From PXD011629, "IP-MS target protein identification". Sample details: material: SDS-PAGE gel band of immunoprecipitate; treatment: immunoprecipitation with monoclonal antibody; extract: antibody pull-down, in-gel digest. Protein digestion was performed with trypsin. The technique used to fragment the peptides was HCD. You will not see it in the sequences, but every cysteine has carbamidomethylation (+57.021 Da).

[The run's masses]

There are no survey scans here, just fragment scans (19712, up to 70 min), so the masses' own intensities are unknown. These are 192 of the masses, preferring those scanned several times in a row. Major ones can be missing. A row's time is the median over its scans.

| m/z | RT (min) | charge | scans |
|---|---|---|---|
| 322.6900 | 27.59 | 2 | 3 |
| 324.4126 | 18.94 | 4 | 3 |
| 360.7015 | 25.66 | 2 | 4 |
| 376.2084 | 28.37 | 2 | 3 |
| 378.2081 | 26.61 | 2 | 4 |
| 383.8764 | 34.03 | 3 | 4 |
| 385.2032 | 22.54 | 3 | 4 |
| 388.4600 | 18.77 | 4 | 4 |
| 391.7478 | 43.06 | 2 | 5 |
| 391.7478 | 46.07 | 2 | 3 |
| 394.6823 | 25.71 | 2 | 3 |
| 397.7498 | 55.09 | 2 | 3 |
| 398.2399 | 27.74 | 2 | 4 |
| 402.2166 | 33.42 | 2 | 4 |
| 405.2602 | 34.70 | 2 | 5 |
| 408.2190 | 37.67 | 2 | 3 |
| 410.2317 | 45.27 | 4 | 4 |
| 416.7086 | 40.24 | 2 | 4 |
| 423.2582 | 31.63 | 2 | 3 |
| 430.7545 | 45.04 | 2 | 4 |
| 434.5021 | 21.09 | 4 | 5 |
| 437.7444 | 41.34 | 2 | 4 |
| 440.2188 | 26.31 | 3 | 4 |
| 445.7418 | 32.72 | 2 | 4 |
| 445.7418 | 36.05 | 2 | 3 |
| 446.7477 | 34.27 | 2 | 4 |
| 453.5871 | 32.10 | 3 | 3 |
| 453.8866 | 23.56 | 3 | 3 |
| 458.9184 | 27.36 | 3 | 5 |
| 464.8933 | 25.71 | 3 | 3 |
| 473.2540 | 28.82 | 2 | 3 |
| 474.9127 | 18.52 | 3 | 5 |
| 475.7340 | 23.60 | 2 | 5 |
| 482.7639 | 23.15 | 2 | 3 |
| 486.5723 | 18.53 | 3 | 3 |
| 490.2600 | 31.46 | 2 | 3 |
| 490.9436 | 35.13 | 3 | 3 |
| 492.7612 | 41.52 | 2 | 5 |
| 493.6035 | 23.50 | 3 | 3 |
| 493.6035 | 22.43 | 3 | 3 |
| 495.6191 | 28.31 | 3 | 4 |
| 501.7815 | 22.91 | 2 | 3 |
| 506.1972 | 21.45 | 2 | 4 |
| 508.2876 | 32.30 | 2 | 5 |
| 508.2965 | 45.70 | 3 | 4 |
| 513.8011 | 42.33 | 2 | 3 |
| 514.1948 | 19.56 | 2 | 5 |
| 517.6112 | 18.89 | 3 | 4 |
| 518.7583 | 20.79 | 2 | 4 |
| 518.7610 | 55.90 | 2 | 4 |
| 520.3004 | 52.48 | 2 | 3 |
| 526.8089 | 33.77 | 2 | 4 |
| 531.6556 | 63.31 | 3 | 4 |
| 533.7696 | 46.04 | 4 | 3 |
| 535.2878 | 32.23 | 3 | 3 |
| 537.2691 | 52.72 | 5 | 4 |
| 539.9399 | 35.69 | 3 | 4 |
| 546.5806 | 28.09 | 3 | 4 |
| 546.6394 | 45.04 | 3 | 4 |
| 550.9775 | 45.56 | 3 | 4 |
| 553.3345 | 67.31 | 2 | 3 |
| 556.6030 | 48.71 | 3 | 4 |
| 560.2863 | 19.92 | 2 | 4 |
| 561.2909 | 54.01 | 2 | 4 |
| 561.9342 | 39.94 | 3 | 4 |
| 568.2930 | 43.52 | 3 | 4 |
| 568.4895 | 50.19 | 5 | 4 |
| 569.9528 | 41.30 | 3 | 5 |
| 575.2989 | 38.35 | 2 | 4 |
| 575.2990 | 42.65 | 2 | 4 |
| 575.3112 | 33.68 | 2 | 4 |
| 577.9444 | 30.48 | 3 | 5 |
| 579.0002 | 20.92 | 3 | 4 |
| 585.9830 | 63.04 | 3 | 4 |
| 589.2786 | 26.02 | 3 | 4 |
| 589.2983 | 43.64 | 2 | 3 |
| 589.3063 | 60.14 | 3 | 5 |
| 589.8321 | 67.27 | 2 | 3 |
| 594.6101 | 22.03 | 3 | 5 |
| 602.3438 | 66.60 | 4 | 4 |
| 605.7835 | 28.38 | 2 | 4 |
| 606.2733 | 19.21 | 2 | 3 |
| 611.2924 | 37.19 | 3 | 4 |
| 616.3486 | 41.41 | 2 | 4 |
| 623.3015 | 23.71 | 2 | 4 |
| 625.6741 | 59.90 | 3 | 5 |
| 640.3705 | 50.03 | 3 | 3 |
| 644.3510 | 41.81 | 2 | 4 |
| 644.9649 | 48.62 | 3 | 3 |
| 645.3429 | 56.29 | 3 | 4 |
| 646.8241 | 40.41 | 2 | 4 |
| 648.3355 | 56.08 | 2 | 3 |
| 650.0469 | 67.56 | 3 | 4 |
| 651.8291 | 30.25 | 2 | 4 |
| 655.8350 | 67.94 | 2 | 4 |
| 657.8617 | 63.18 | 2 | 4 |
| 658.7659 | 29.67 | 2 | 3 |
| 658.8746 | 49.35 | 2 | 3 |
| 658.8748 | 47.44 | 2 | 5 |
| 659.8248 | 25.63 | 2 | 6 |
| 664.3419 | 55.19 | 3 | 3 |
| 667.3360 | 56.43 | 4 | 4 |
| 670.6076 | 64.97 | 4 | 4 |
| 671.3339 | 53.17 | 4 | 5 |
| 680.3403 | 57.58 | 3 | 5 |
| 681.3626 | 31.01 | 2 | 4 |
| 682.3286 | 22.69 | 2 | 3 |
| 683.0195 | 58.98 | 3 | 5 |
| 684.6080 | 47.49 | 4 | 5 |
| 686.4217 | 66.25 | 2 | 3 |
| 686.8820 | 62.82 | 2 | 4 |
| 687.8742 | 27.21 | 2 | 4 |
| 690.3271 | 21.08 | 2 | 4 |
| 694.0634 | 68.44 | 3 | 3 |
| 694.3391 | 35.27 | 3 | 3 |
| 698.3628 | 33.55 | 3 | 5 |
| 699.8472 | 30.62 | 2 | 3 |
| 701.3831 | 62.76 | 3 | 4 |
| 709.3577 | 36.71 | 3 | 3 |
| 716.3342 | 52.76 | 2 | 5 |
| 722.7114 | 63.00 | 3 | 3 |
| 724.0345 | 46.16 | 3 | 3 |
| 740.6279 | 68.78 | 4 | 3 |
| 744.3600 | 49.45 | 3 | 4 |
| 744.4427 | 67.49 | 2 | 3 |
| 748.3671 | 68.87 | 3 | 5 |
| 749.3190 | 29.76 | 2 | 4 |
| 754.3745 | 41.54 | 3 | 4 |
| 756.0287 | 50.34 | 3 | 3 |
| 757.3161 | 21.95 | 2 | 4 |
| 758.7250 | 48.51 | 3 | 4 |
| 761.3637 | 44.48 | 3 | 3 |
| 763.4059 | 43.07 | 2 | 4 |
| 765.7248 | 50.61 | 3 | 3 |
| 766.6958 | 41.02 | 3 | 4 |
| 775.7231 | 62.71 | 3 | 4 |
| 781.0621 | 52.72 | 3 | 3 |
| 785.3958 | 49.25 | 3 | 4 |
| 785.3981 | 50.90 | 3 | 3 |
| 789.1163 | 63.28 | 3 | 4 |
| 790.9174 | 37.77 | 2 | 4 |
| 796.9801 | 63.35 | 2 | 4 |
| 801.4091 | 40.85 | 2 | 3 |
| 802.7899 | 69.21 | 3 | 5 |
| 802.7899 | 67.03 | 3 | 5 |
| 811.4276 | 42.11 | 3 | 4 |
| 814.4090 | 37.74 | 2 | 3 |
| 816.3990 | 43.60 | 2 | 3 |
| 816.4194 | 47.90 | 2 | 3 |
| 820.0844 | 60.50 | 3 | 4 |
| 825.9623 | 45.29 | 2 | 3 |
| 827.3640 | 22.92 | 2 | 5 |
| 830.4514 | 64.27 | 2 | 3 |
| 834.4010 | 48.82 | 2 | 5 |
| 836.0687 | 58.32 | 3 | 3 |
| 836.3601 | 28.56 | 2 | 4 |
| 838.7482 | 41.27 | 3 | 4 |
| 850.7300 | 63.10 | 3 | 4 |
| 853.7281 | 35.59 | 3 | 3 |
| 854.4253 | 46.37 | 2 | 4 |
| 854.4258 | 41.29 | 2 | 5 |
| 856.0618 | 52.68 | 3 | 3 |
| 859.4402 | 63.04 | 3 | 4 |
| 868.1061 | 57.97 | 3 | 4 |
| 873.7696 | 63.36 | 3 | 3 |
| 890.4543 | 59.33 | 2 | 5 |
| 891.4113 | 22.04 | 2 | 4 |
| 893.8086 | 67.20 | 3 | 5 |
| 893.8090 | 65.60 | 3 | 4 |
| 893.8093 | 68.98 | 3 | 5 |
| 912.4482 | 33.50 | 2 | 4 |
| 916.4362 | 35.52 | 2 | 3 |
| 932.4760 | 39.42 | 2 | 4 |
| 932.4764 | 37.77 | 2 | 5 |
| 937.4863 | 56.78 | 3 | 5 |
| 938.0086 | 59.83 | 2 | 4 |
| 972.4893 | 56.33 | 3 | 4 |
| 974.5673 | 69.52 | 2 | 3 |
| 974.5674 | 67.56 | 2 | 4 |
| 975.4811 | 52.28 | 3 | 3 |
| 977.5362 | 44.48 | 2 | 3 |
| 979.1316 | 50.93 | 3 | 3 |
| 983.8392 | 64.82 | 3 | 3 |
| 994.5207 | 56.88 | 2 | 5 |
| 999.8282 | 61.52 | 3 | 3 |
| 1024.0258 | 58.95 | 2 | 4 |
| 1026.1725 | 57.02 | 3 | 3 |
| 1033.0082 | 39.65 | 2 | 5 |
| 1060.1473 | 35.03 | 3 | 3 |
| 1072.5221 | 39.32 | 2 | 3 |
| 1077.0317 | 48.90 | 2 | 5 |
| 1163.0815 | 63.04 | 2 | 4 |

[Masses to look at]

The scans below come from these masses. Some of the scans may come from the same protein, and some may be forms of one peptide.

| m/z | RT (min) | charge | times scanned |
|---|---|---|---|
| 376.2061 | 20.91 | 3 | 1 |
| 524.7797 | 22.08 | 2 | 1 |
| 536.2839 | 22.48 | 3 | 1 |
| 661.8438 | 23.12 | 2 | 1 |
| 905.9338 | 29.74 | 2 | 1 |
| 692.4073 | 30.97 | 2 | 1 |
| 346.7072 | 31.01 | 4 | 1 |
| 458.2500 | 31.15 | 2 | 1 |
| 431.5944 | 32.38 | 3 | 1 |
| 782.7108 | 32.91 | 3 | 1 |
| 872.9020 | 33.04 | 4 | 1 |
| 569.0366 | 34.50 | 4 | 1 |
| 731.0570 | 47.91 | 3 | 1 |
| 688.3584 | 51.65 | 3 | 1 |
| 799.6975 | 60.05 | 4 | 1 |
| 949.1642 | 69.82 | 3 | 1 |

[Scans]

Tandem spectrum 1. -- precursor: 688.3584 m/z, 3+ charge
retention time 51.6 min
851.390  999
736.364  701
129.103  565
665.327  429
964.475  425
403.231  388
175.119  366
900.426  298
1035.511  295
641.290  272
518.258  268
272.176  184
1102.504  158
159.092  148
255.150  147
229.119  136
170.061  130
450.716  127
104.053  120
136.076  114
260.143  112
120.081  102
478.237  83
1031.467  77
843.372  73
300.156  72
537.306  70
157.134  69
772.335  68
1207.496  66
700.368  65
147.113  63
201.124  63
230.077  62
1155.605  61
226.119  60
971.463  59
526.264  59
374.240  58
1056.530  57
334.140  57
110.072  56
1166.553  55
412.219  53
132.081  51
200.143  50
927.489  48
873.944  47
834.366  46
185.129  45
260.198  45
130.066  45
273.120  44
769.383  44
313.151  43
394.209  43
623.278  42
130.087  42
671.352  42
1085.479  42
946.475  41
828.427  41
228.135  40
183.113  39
Peptide: WLQLTHEVEVQYYNIK (prob. 0.90)
Assignments:
110.072  imm H
129.103  y1-18
130.087  y1-17
136.076  imm Y
147.113  y1
159.092  imm W
260.198  y2
272.176  a2
374.240  y3
537.306  y4
700.368  y5
828.427  y6
873.944  y14-17(2+)
927.489  y7
1056.530  y8
1155.605  y9
Likely also present: MKPAGSVNDMALDAFDLDR/3 at m/z 689.33, with y1 175.119, b2 260.143, y3 403.231, y4 518.258, y5 665.327, b7 671.352, y6 736.364, y7 851.390, b9 900.426, y8 964.475, b10 1031.467, y9 1035.511, b11 1102.504, y10 1166.553

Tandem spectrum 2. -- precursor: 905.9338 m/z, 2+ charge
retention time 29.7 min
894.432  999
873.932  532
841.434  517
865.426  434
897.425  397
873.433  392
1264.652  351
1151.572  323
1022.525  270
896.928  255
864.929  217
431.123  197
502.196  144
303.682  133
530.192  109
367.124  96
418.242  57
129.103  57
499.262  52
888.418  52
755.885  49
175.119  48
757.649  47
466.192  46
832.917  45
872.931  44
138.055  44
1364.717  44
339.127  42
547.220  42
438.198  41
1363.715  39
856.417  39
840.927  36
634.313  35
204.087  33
Peptide: QGDM[Oxidation]VLEKPYSEATAR (prob. 0.99)
Assignments:
175.119  y1
418.242  y4
431.123  b4-17
530.192  b5-17
547.220  b5
634.313  y6
755.885  y13(2+)
873.932  parent-64(2+)
894.432  y8
896.928  parent-18(2+)
897.425  parent-17(2+)
1022.525  y9
1151.572  y10
1264.652  y11
1363.715  y12
1364.717  y12 isotope

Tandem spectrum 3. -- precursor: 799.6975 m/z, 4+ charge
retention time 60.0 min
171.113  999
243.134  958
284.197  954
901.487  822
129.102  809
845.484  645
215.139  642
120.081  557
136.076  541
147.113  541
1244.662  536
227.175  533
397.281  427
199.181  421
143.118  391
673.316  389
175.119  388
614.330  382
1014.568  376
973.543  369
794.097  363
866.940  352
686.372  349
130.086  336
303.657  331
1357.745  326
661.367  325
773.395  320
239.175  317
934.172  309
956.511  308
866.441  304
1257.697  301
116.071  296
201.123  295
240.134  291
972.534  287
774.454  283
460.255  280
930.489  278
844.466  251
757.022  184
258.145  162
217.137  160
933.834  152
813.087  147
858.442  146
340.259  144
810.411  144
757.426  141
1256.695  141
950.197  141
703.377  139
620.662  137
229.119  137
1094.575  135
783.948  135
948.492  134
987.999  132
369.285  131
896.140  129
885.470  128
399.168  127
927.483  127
Peptide: VALLLLEKEVLDKNDM[Oxidation]VELLGPRPFAEK (prob. 0.99)
Assignments:
120.081  imm F
129.102  y1-18
130.086  y1-17
143.118  a2
147.113  y1
171.113  b2
258.145  y2-18
284.197  b3
340.259  internal LLL
369.285  a4
397.281  b4
620.662  y16(3+)
844.466  y7
858.442  y22(3+)
866.441  y15(2+)
866.940  y15(2+) isotope
896.140  y23(3+)
901.487  y8
930.489  y16(2+)
933.834  y24(3+)
934.172  y24(3+) isotope
987.999  y17(2+)
1014.568  y9
1256.695  y11

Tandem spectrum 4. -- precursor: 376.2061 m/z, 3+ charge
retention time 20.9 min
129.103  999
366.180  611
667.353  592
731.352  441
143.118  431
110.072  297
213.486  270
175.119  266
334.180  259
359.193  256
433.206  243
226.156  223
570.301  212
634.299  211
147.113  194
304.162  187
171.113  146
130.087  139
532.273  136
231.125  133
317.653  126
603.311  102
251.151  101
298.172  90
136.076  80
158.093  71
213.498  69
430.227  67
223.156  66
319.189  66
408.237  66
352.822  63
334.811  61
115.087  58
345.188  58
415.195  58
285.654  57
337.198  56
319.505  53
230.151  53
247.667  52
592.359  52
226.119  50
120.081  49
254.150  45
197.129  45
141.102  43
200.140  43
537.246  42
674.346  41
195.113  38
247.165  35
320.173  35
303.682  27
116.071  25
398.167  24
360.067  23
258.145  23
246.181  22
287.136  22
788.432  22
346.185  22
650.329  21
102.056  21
Peptide: VAPKPPQM[Oxidation]SR (prob. 0.99)
Assignments:
143.118  a2
158.093  y1-17
171.113  b2
175.119  y1
285.654  y5-64(2+)
317.653  y5(2+)
319.505  y8(3+)
334.180  y6-64(2+)
345.188  y3-64
366.180  y6(2+)
430.227  y7(2+)
537.246  y4
570.301  y5-64
634.299  y5
667.353  y6-64
731.352  y6
Likely also present: AKHLAAVEER/3 at m/z 375.21, with b2 200.140, y2 304.162, b3 337.198, y3 433.206, y4 532.273, b6 592.359, y5 603.311, y6 674.346

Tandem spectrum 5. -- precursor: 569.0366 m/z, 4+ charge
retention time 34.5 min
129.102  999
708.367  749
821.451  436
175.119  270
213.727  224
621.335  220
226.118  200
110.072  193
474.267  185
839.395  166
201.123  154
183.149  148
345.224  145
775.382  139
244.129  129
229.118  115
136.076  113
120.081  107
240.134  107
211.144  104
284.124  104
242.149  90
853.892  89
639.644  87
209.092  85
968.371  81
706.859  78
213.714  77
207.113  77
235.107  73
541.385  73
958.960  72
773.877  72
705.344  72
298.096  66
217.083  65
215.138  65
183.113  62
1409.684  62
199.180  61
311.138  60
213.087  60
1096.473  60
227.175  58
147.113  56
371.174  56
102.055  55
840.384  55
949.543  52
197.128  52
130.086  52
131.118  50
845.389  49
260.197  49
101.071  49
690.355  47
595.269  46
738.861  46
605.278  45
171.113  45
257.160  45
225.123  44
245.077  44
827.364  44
Peptide: IDKPLCHSEDEKLSFEAVR (prob. 0.99)
Assignments:
102.055  imm E
110.072  imm H
120.081  imm F
171.113  internal AV
175.119  y1
183.149  internal PL-28
201.123  a2
207.113  internal SF-28
211.144  internal PL
217.083  internal SE
229.118  b2
235.107  internal SF
244.129  internal DK
245.077  internal ED
257.160  y2-17
298.096  internal CH
345.224  y3
371.174  internal PLC
474.267  y4
595.269  internal PLCHS
621.335  y5
639.644  y16(3+)
690.355  y6-18
705.344  y12(2+)
708.367  y6
773.877  y13(2+)
821.451  y7
853.892  y14(2+)
949.543  y8
958.960  y16(2+)
1409.684  y12

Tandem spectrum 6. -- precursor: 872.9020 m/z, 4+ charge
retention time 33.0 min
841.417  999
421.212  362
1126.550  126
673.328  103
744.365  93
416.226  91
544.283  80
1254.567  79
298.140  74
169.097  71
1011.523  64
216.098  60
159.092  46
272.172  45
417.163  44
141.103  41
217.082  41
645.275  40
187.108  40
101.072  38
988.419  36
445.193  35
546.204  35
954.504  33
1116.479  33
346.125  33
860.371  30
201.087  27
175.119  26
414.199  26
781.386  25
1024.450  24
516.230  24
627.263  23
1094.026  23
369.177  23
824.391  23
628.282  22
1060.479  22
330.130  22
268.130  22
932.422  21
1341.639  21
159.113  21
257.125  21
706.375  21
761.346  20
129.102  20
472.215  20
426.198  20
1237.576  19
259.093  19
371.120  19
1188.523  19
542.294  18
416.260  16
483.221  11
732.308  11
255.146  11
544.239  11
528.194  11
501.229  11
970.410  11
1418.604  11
Peptide: no reliable match

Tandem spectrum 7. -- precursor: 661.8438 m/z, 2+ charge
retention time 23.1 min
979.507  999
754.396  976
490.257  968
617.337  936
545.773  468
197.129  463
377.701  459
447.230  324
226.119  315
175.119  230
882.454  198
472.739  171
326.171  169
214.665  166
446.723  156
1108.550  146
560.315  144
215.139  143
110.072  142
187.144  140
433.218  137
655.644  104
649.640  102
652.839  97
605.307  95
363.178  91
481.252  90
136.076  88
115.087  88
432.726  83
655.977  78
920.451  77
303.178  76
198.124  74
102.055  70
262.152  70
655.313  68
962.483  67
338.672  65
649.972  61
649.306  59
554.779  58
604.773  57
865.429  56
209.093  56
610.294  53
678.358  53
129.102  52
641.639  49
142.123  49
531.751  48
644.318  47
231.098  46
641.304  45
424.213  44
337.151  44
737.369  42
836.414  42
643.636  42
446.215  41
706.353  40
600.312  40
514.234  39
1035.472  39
Peptide: LTEPQHGLGSQR (prob. 0.99)
Assignments:
102.055  imm E
110.072  imm H
175.119  y1
187.144  a2
197.129  b2-18
198.124  internal PQ-28
215.139  b2
226.119  internal PQ
231.098  internal TE
303.178  y2
326.171  b3-18
363.178  internal PQH
377.701  y7(2+)
432.726  y8-18(2+)
433.218  y8-17(2+)
447.230  y4
481.252  y9-18(2+)
490.257  y9(2+)
545.773  y10-18(2+)
554.779  y10(2+)
560.315  y5
600.312  y6-17
605.307  y11(2+)
617.337  y6
652.839  parent-18(2+)
678.358  a6
706.353  b6
737.369  y7-17
754.396  y7
865.429  y8-17
882.454  y8
962.483  y9-17
979.507  y9
1108.550  y10

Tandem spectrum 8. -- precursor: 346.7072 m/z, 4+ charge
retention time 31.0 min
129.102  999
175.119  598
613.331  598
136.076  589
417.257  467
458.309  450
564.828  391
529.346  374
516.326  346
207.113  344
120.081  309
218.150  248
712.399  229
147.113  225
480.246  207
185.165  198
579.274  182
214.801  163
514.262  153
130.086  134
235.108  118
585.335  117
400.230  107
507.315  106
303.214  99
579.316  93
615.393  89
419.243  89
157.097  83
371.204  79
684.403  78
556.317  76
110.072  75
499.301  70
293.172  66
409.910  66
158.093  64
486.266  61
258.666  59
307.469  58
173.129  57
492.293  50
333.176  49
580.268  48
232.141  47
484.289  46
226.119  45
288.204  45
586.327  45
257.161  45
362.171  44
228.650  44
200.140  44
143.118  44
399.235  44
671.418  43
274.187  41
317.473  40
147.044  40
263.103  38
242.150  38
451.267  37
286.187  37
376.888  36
Peptide: GVVDRLEVVNKR (prob. 0.99)
Assignments:
129.102  a2
157.097  b2
158.093  y1-17
175.119  y1
258.666  y4(2+)
286.187  y2-17
303.214  y2
371.204  internal VDR
376.888  y9(3+)
399.235  internal RLE
400.230  y3-17
409.910  y10(3+)
417.257  y3
484.289  internal VDRL
499.301  y4-17
507.315  y8(2+)
514.262  internal DRLE
516.326  y4
556.317  y9-17(2+)
564.828  y9(2+)
615.393  y5

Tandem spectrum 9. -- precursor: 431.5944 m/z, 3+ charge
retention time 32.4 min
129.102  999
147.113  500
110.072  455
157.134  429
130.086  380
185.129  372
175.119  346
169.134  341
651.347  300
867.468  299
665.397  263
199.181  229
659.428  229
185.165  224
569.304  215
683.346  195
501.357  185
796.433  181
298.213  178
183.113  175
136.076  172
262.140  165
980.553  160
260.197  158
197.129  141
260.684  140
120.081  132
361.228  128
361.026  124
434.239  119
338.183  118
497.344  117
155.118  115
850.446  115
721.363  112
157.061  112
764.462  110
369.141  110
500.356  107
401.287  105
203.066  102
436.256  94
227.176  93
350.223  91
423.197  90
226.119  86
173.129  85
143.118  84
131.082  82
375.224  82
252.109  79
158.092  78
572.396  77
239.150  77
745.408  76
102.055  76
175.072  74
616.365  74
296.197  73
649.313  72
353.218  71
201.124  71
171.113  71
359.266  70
Peptide: KALLALNHGLDK (prob. 0.99)
Assignments:
110.072  imm H
129.102  y1-18
130.086  y1-17
147.113  y1
183.113  b2-17
262.140  y2
296.197  b3-17
298.213  internal ALL
375.224  y3
423.197  internal HGLD
434.239  y8(2+)
497.344  b5
569.304  y5
683.346  y6
796.433  y7
850.446  y8-17
867.468  y8
980.553  y9

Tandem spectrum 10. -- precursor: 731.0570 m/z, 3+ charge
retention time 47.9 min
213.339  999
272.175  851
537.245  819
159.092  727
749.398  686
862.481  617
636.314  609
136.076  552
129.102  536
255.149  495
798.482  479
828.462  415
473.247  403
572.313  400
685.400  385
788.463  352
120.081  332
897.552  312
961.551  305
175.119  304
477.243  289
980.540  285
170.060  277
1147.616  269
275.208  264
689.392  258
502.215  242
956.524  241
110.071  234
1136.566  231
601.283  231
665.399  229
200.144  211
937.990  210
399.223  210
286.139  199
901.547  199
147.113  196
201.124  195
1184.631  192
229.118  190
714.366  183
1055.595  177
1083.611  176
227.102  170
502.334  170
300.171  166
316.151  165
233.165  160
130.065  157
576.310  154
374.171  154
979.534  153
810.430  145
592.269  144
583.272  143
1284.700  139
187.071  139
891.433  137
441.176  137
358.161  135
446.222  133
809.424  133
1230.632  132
Compared with scan 1, the neutral mass is about 128.10 Da heavier. Recurring here: scan 1's y1. Moved by the same mass: scan 1's y3 to 502.334 (y4 here), y4 to 665.399 (y5 here), y5 to 828.462 (y6 here), y6 to 956.524 (y7 here), y7 to 1055.595 (y8 here).
Peptide: WLQLTHEVEVQYYNIKK (prob. 0.99)
Assignments:
110.071  imm H
129.102  y1-18
136.076  imm Y
147.113  y1
159.092  imm W
272.175  a2
275.208  y2
300.171  b2
358.161  internal EVE
441.176  internal YYN
446.222  b7-17(2+)
502.334  y4
665.399  y5
828.462  y6
891.433  b7-17
937.990  y15-17(2+)
956.524  y7
1055.595  y8
1136.566  b9
1184.631  y9
Likely also present: SDIGEVILVGGM[Oxidation]TR/2 at m/z 731.88, with y1 175.119, b3 316.151, b5 502.215, y5 537.245, b6 601.283, y6 636.314, b7 714.366, y7 749.398, y8 862.481, y9 961.551, y11 1147.616

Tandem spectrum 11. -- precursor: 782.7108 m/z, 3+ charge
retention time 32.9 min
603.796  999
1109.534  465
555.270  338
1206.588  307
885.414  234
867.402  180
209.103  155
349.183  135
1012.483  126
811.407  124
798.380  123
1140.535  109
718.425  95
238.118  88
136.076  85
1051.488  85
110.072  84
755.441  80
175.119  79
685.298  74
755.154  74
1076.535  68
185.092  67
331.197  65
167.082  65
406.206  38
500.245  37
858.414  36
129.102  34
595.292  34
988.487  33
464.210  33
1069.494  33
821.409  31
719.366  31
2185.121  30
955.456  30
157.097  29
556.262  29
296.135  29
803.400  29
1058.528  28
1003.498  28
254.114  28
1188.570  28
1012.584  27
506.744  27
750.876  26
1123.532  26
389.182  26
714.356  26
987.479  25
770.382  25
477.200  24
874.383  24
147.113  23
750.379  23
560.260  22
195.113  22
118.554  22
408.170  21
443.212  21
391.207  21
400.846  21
Peptide: AHSLM[Oxidation]ELSPSAPPGGSPHLDSSR (prob. 0.99)
Assignments:
110.072  imm H
157.097  internal SP-28
167.082  internal SP-18
175.119  y1
185.092  internal SP
195.113  internal PP
209.103  b2
296.135  b3
349.183  y3
391.207  b4-18
406.206  y7(2+)
443.212  b8(2+)
464.210  y4
477.200  internal SLM[Oxidation]E
506.744  y10(2+)
555.270  y11(2+)
603.796  y12(2+)
685.298  b6
714.356  y6
770.382  a7
798.380  b7
811.407  y7
867.402  b8-18
885.414  b8
955.456  y9
1012.483  y10
1051.488  b10-18
1069.494  b10
1076.535  b11-64
1109.534  y11
1140.535  b11
1188.570  y12-18
1206.588  y12

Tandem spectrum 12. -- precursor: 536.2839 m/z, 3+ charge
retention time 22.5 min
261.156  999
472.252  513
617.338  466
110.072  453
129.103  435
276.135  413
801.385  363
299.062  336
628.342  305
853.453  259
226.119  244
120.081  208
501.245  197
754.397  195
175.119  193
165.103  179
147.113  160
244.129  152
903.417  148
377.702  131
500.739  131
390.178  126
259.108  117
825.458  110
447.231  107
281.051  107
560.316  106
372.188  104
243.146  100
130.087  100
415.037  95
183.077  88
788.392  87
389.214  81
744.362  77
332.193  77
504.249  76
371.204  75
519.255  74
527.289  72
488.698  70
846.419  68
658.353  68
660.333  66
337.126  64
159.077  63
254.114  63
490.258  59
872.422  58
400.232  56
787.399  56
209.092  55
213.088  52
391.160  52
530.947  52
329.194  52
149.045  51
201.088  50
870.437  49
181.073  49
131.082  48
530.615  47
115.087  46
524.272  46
Against scan 7, this peptide measures about 284.16 Da heavier. Shared peaks include that scan's y1, y4, y5, y6, y7, y7(2+) and y9(2+).
Peptide: QRLTEPQHGLGSQR (prob. 0.90)
Assignments:
110.072  imm H
175.119  y1
377.702  y7(2+)
447.231  y4
490.258  y9(2+)
524.272  b9(2+)
530.615  parent-17(3+)
530.947  parent-17(3+) isotope
560.316  y5
617.338  y6
628.342  b5
754.397  y7
825.458  a7
853.453  b7

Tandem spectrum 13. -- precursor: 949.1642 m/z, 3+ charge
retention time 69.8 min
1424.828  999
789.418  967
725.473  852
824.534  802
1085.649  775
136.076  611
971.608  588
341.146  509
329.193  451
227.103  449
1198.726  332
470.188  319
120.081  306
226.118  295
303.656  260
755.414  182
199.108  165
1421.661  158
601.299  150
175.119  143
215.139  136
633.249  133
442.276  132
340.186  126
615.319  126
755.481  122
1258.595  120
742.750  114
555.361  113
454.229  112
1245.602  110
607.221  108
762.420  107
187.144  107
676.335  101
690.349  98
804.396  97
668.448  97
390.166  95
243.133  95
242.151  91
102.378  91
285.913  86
Peptide: VSDKVM[Oxidation]IPQDEYPEINFVGLLIGPR (prob. 0.99)
Assignments:
120.081  imm F
136.076  imm Y
175.119  y1
199.108  internal PE-28
215.139  internal EI-28
226.118  internal PQ
227.103  internal PE
243.133  internal EI
329.193  y3
340.186  internal PEI
341.146  internal PQD
390.166  internal EYP
442.276  y4
454.229  internal IPQD
470.188  internal PQDE
555.361  y5
601.299  internal PEINF
633.249  internal PQDEY
668.448  y6
676.335  b6
725.473  y7
789.418  b7
824.534  y8
971.608  y9
1085.649  y10
1198.726  y11
1258.595  b11
1421.661  b12
1424.828  y13

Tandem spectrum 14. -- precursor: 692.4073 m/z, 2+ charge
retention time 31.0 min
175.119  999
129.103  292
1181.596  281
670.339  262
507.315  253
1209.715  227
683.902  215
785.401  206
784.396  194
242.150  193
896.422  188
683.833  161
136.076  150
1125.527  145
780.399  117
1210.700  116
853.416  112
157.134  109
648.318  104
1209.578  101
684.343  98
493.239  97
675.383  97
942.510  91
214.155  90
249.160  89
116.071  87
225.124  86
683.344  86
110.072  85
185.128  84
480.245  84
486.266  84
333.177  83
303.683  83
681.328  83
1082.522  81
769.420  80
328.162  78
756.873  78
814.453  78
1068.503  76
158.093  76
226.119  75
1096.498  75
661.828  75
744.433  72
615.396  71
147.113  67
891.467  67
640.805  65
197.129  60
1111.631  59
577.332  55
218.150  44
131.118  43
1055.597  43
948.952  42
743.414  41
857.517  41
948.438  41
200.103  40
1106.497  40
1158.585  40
The same neutral mass as scan 8, at another charge and at about the same time. Recurring here: scan 8's y1, y5 and y8(2+).
Peptide: GVVDRLEVVNKR (prob. 0.90)
Assignments:
129.103  a2
158.093  y1-17
175.119  y1
507.315  y8(2+)
615.396  y5
683.902  parent-17(2+)
744.433  y6
769.420  b7
857.517  y7
1111.631  y9-17
1210.700  y10-17

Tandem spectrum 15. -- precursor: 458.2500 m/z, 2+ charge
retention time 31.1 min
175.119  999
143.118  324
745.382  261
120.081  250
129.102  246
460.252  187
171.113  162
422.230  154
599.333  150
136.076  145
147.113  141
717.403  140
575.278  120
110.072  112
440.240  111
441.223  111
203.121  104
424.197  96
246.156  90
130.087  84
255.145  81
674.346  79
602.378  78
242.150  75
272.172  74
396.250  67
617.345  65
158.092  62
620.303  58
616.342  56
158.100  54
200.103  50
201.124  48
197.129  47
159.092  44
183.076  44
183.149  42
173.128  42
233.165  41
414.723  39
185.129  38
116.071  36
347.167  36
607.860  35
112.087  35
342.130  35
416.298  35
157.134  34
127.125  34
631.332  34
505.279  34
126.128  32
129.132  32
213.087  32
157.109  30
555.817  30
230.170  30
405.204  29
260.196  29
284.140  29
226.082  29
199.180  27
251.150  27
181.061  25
Peptide: AVAVDLGN[Deamidated]R (prob. 0.99)
Assignments:
112.087  imm R-17
143.118  a2
157.109  y1-18
158.092  y1-17
171.113  b2
175.119  y1
242.150  b3
347.167  y3
460.252  y4
575.278  y5
674.346  y6
745.382  y7

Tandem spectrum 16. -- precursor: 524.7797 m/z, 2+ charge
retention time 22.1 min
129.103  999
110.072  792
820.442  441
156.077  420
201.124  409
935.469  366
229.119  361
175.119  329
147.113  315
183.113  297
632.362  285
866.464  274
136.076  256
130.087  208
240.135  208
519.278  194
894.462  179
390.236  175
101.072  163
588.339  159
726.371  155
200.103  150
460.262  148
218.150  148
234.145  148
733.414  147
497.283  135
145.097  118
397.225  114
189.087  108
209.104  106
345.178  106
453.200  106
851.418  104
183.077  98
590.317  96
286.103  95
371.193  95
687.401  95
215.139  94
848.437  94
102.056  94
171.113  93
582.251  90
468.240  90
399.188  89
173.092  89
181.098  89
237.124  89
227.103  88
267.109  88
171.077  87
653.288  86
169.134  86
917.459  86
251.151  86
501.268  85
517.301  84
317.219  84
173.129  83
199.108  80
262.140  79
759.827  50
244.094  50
Peptide: LDSTLEKDK (prob. 0.99)
Assignments:
102.056  imm E
129.103  y1-18
130.087  y1-17
147.113  y1
201.124  a2
229.119  b2
262.140  y2
390.236  y3
399.188  b4-18
468.240  y8(2+)
501.268  y4-18
519.278  y4
632.362  y5
733.414  y6
820.442  y7
917.459  y8-18
935.469  y8

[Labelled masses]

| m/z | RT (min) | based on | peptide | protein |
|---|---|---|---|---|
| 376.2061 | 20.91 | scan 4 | VAPKPPQM[Oxidation]SR | STIM1 |
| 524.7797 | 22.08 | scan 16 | LDSTLEKDK | AFG3L2 |
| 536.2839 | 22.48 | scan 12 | QRLTEPQHGLGSQR | STIM1 |
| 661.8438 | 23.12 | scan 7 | LTEPQHGLGSQR | STIM1 |
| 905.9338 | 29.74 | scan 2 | QGDM[Oxidation]VLEKPYSEATAR | AFG3L2 |
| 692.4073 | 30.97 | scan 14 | GVVDRLEVVNKR | AFG3L2 |
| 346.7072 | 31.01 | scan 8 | GVVDRLEVVNKR | AFG3L2 |
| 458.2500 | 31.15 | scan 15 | AVAVDLGN[Deamidated]R | PNPT1 |
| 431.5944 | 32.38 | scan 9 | KALLALNHGLDK | STIM1 |
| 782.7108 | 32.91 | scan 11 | AHSLM[Oxidation]ELSPSAPPGGSPHLDSSR | STIM1 |
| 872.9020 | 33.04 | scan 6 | unknown | - |
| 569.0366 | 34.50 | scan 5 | IDKPLCHSEDEKLSFEAVR | STIM1 |
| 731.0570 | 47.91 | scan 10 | WLQLTHEVEVQYYNIKK | STIM1 |
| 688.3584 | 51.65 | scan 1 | WLQLTHEVEVQYYNIK | STIM1 (or a close relative) |
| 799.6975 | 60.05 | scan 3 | VALLLLEKEVLDKNDM[Oxidation]VELLGPRPFAEK | AFG3L2 |
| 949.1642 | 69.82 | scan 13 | VSDKVM[Oxidation]IPQDEYPEINFVGLLIGPR | SF1 |

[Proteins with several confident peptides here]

- Scans 1, 4, 5, 7, 9, 10, 11 and 12: 8 peptides of Stromal interaction molecule 1 (STIM1, Q13586, Homo sapiens). These scans cover residues 51-69, 350-366, 501-514, 533-542 and 581-615 of its 685 residues. 1 of the peptides could also come from a close relative.
- Scans 2, 3, 8, 14 and 16: 4 peptides of Mitochondrial inner membrane m-AAA protease component AFG3L2 (AFG3L2, Q9Y4W6, Homo sapiens). These scans cover residues 183-194, 496-504, 680-695 and 726-753 of its 797 residues.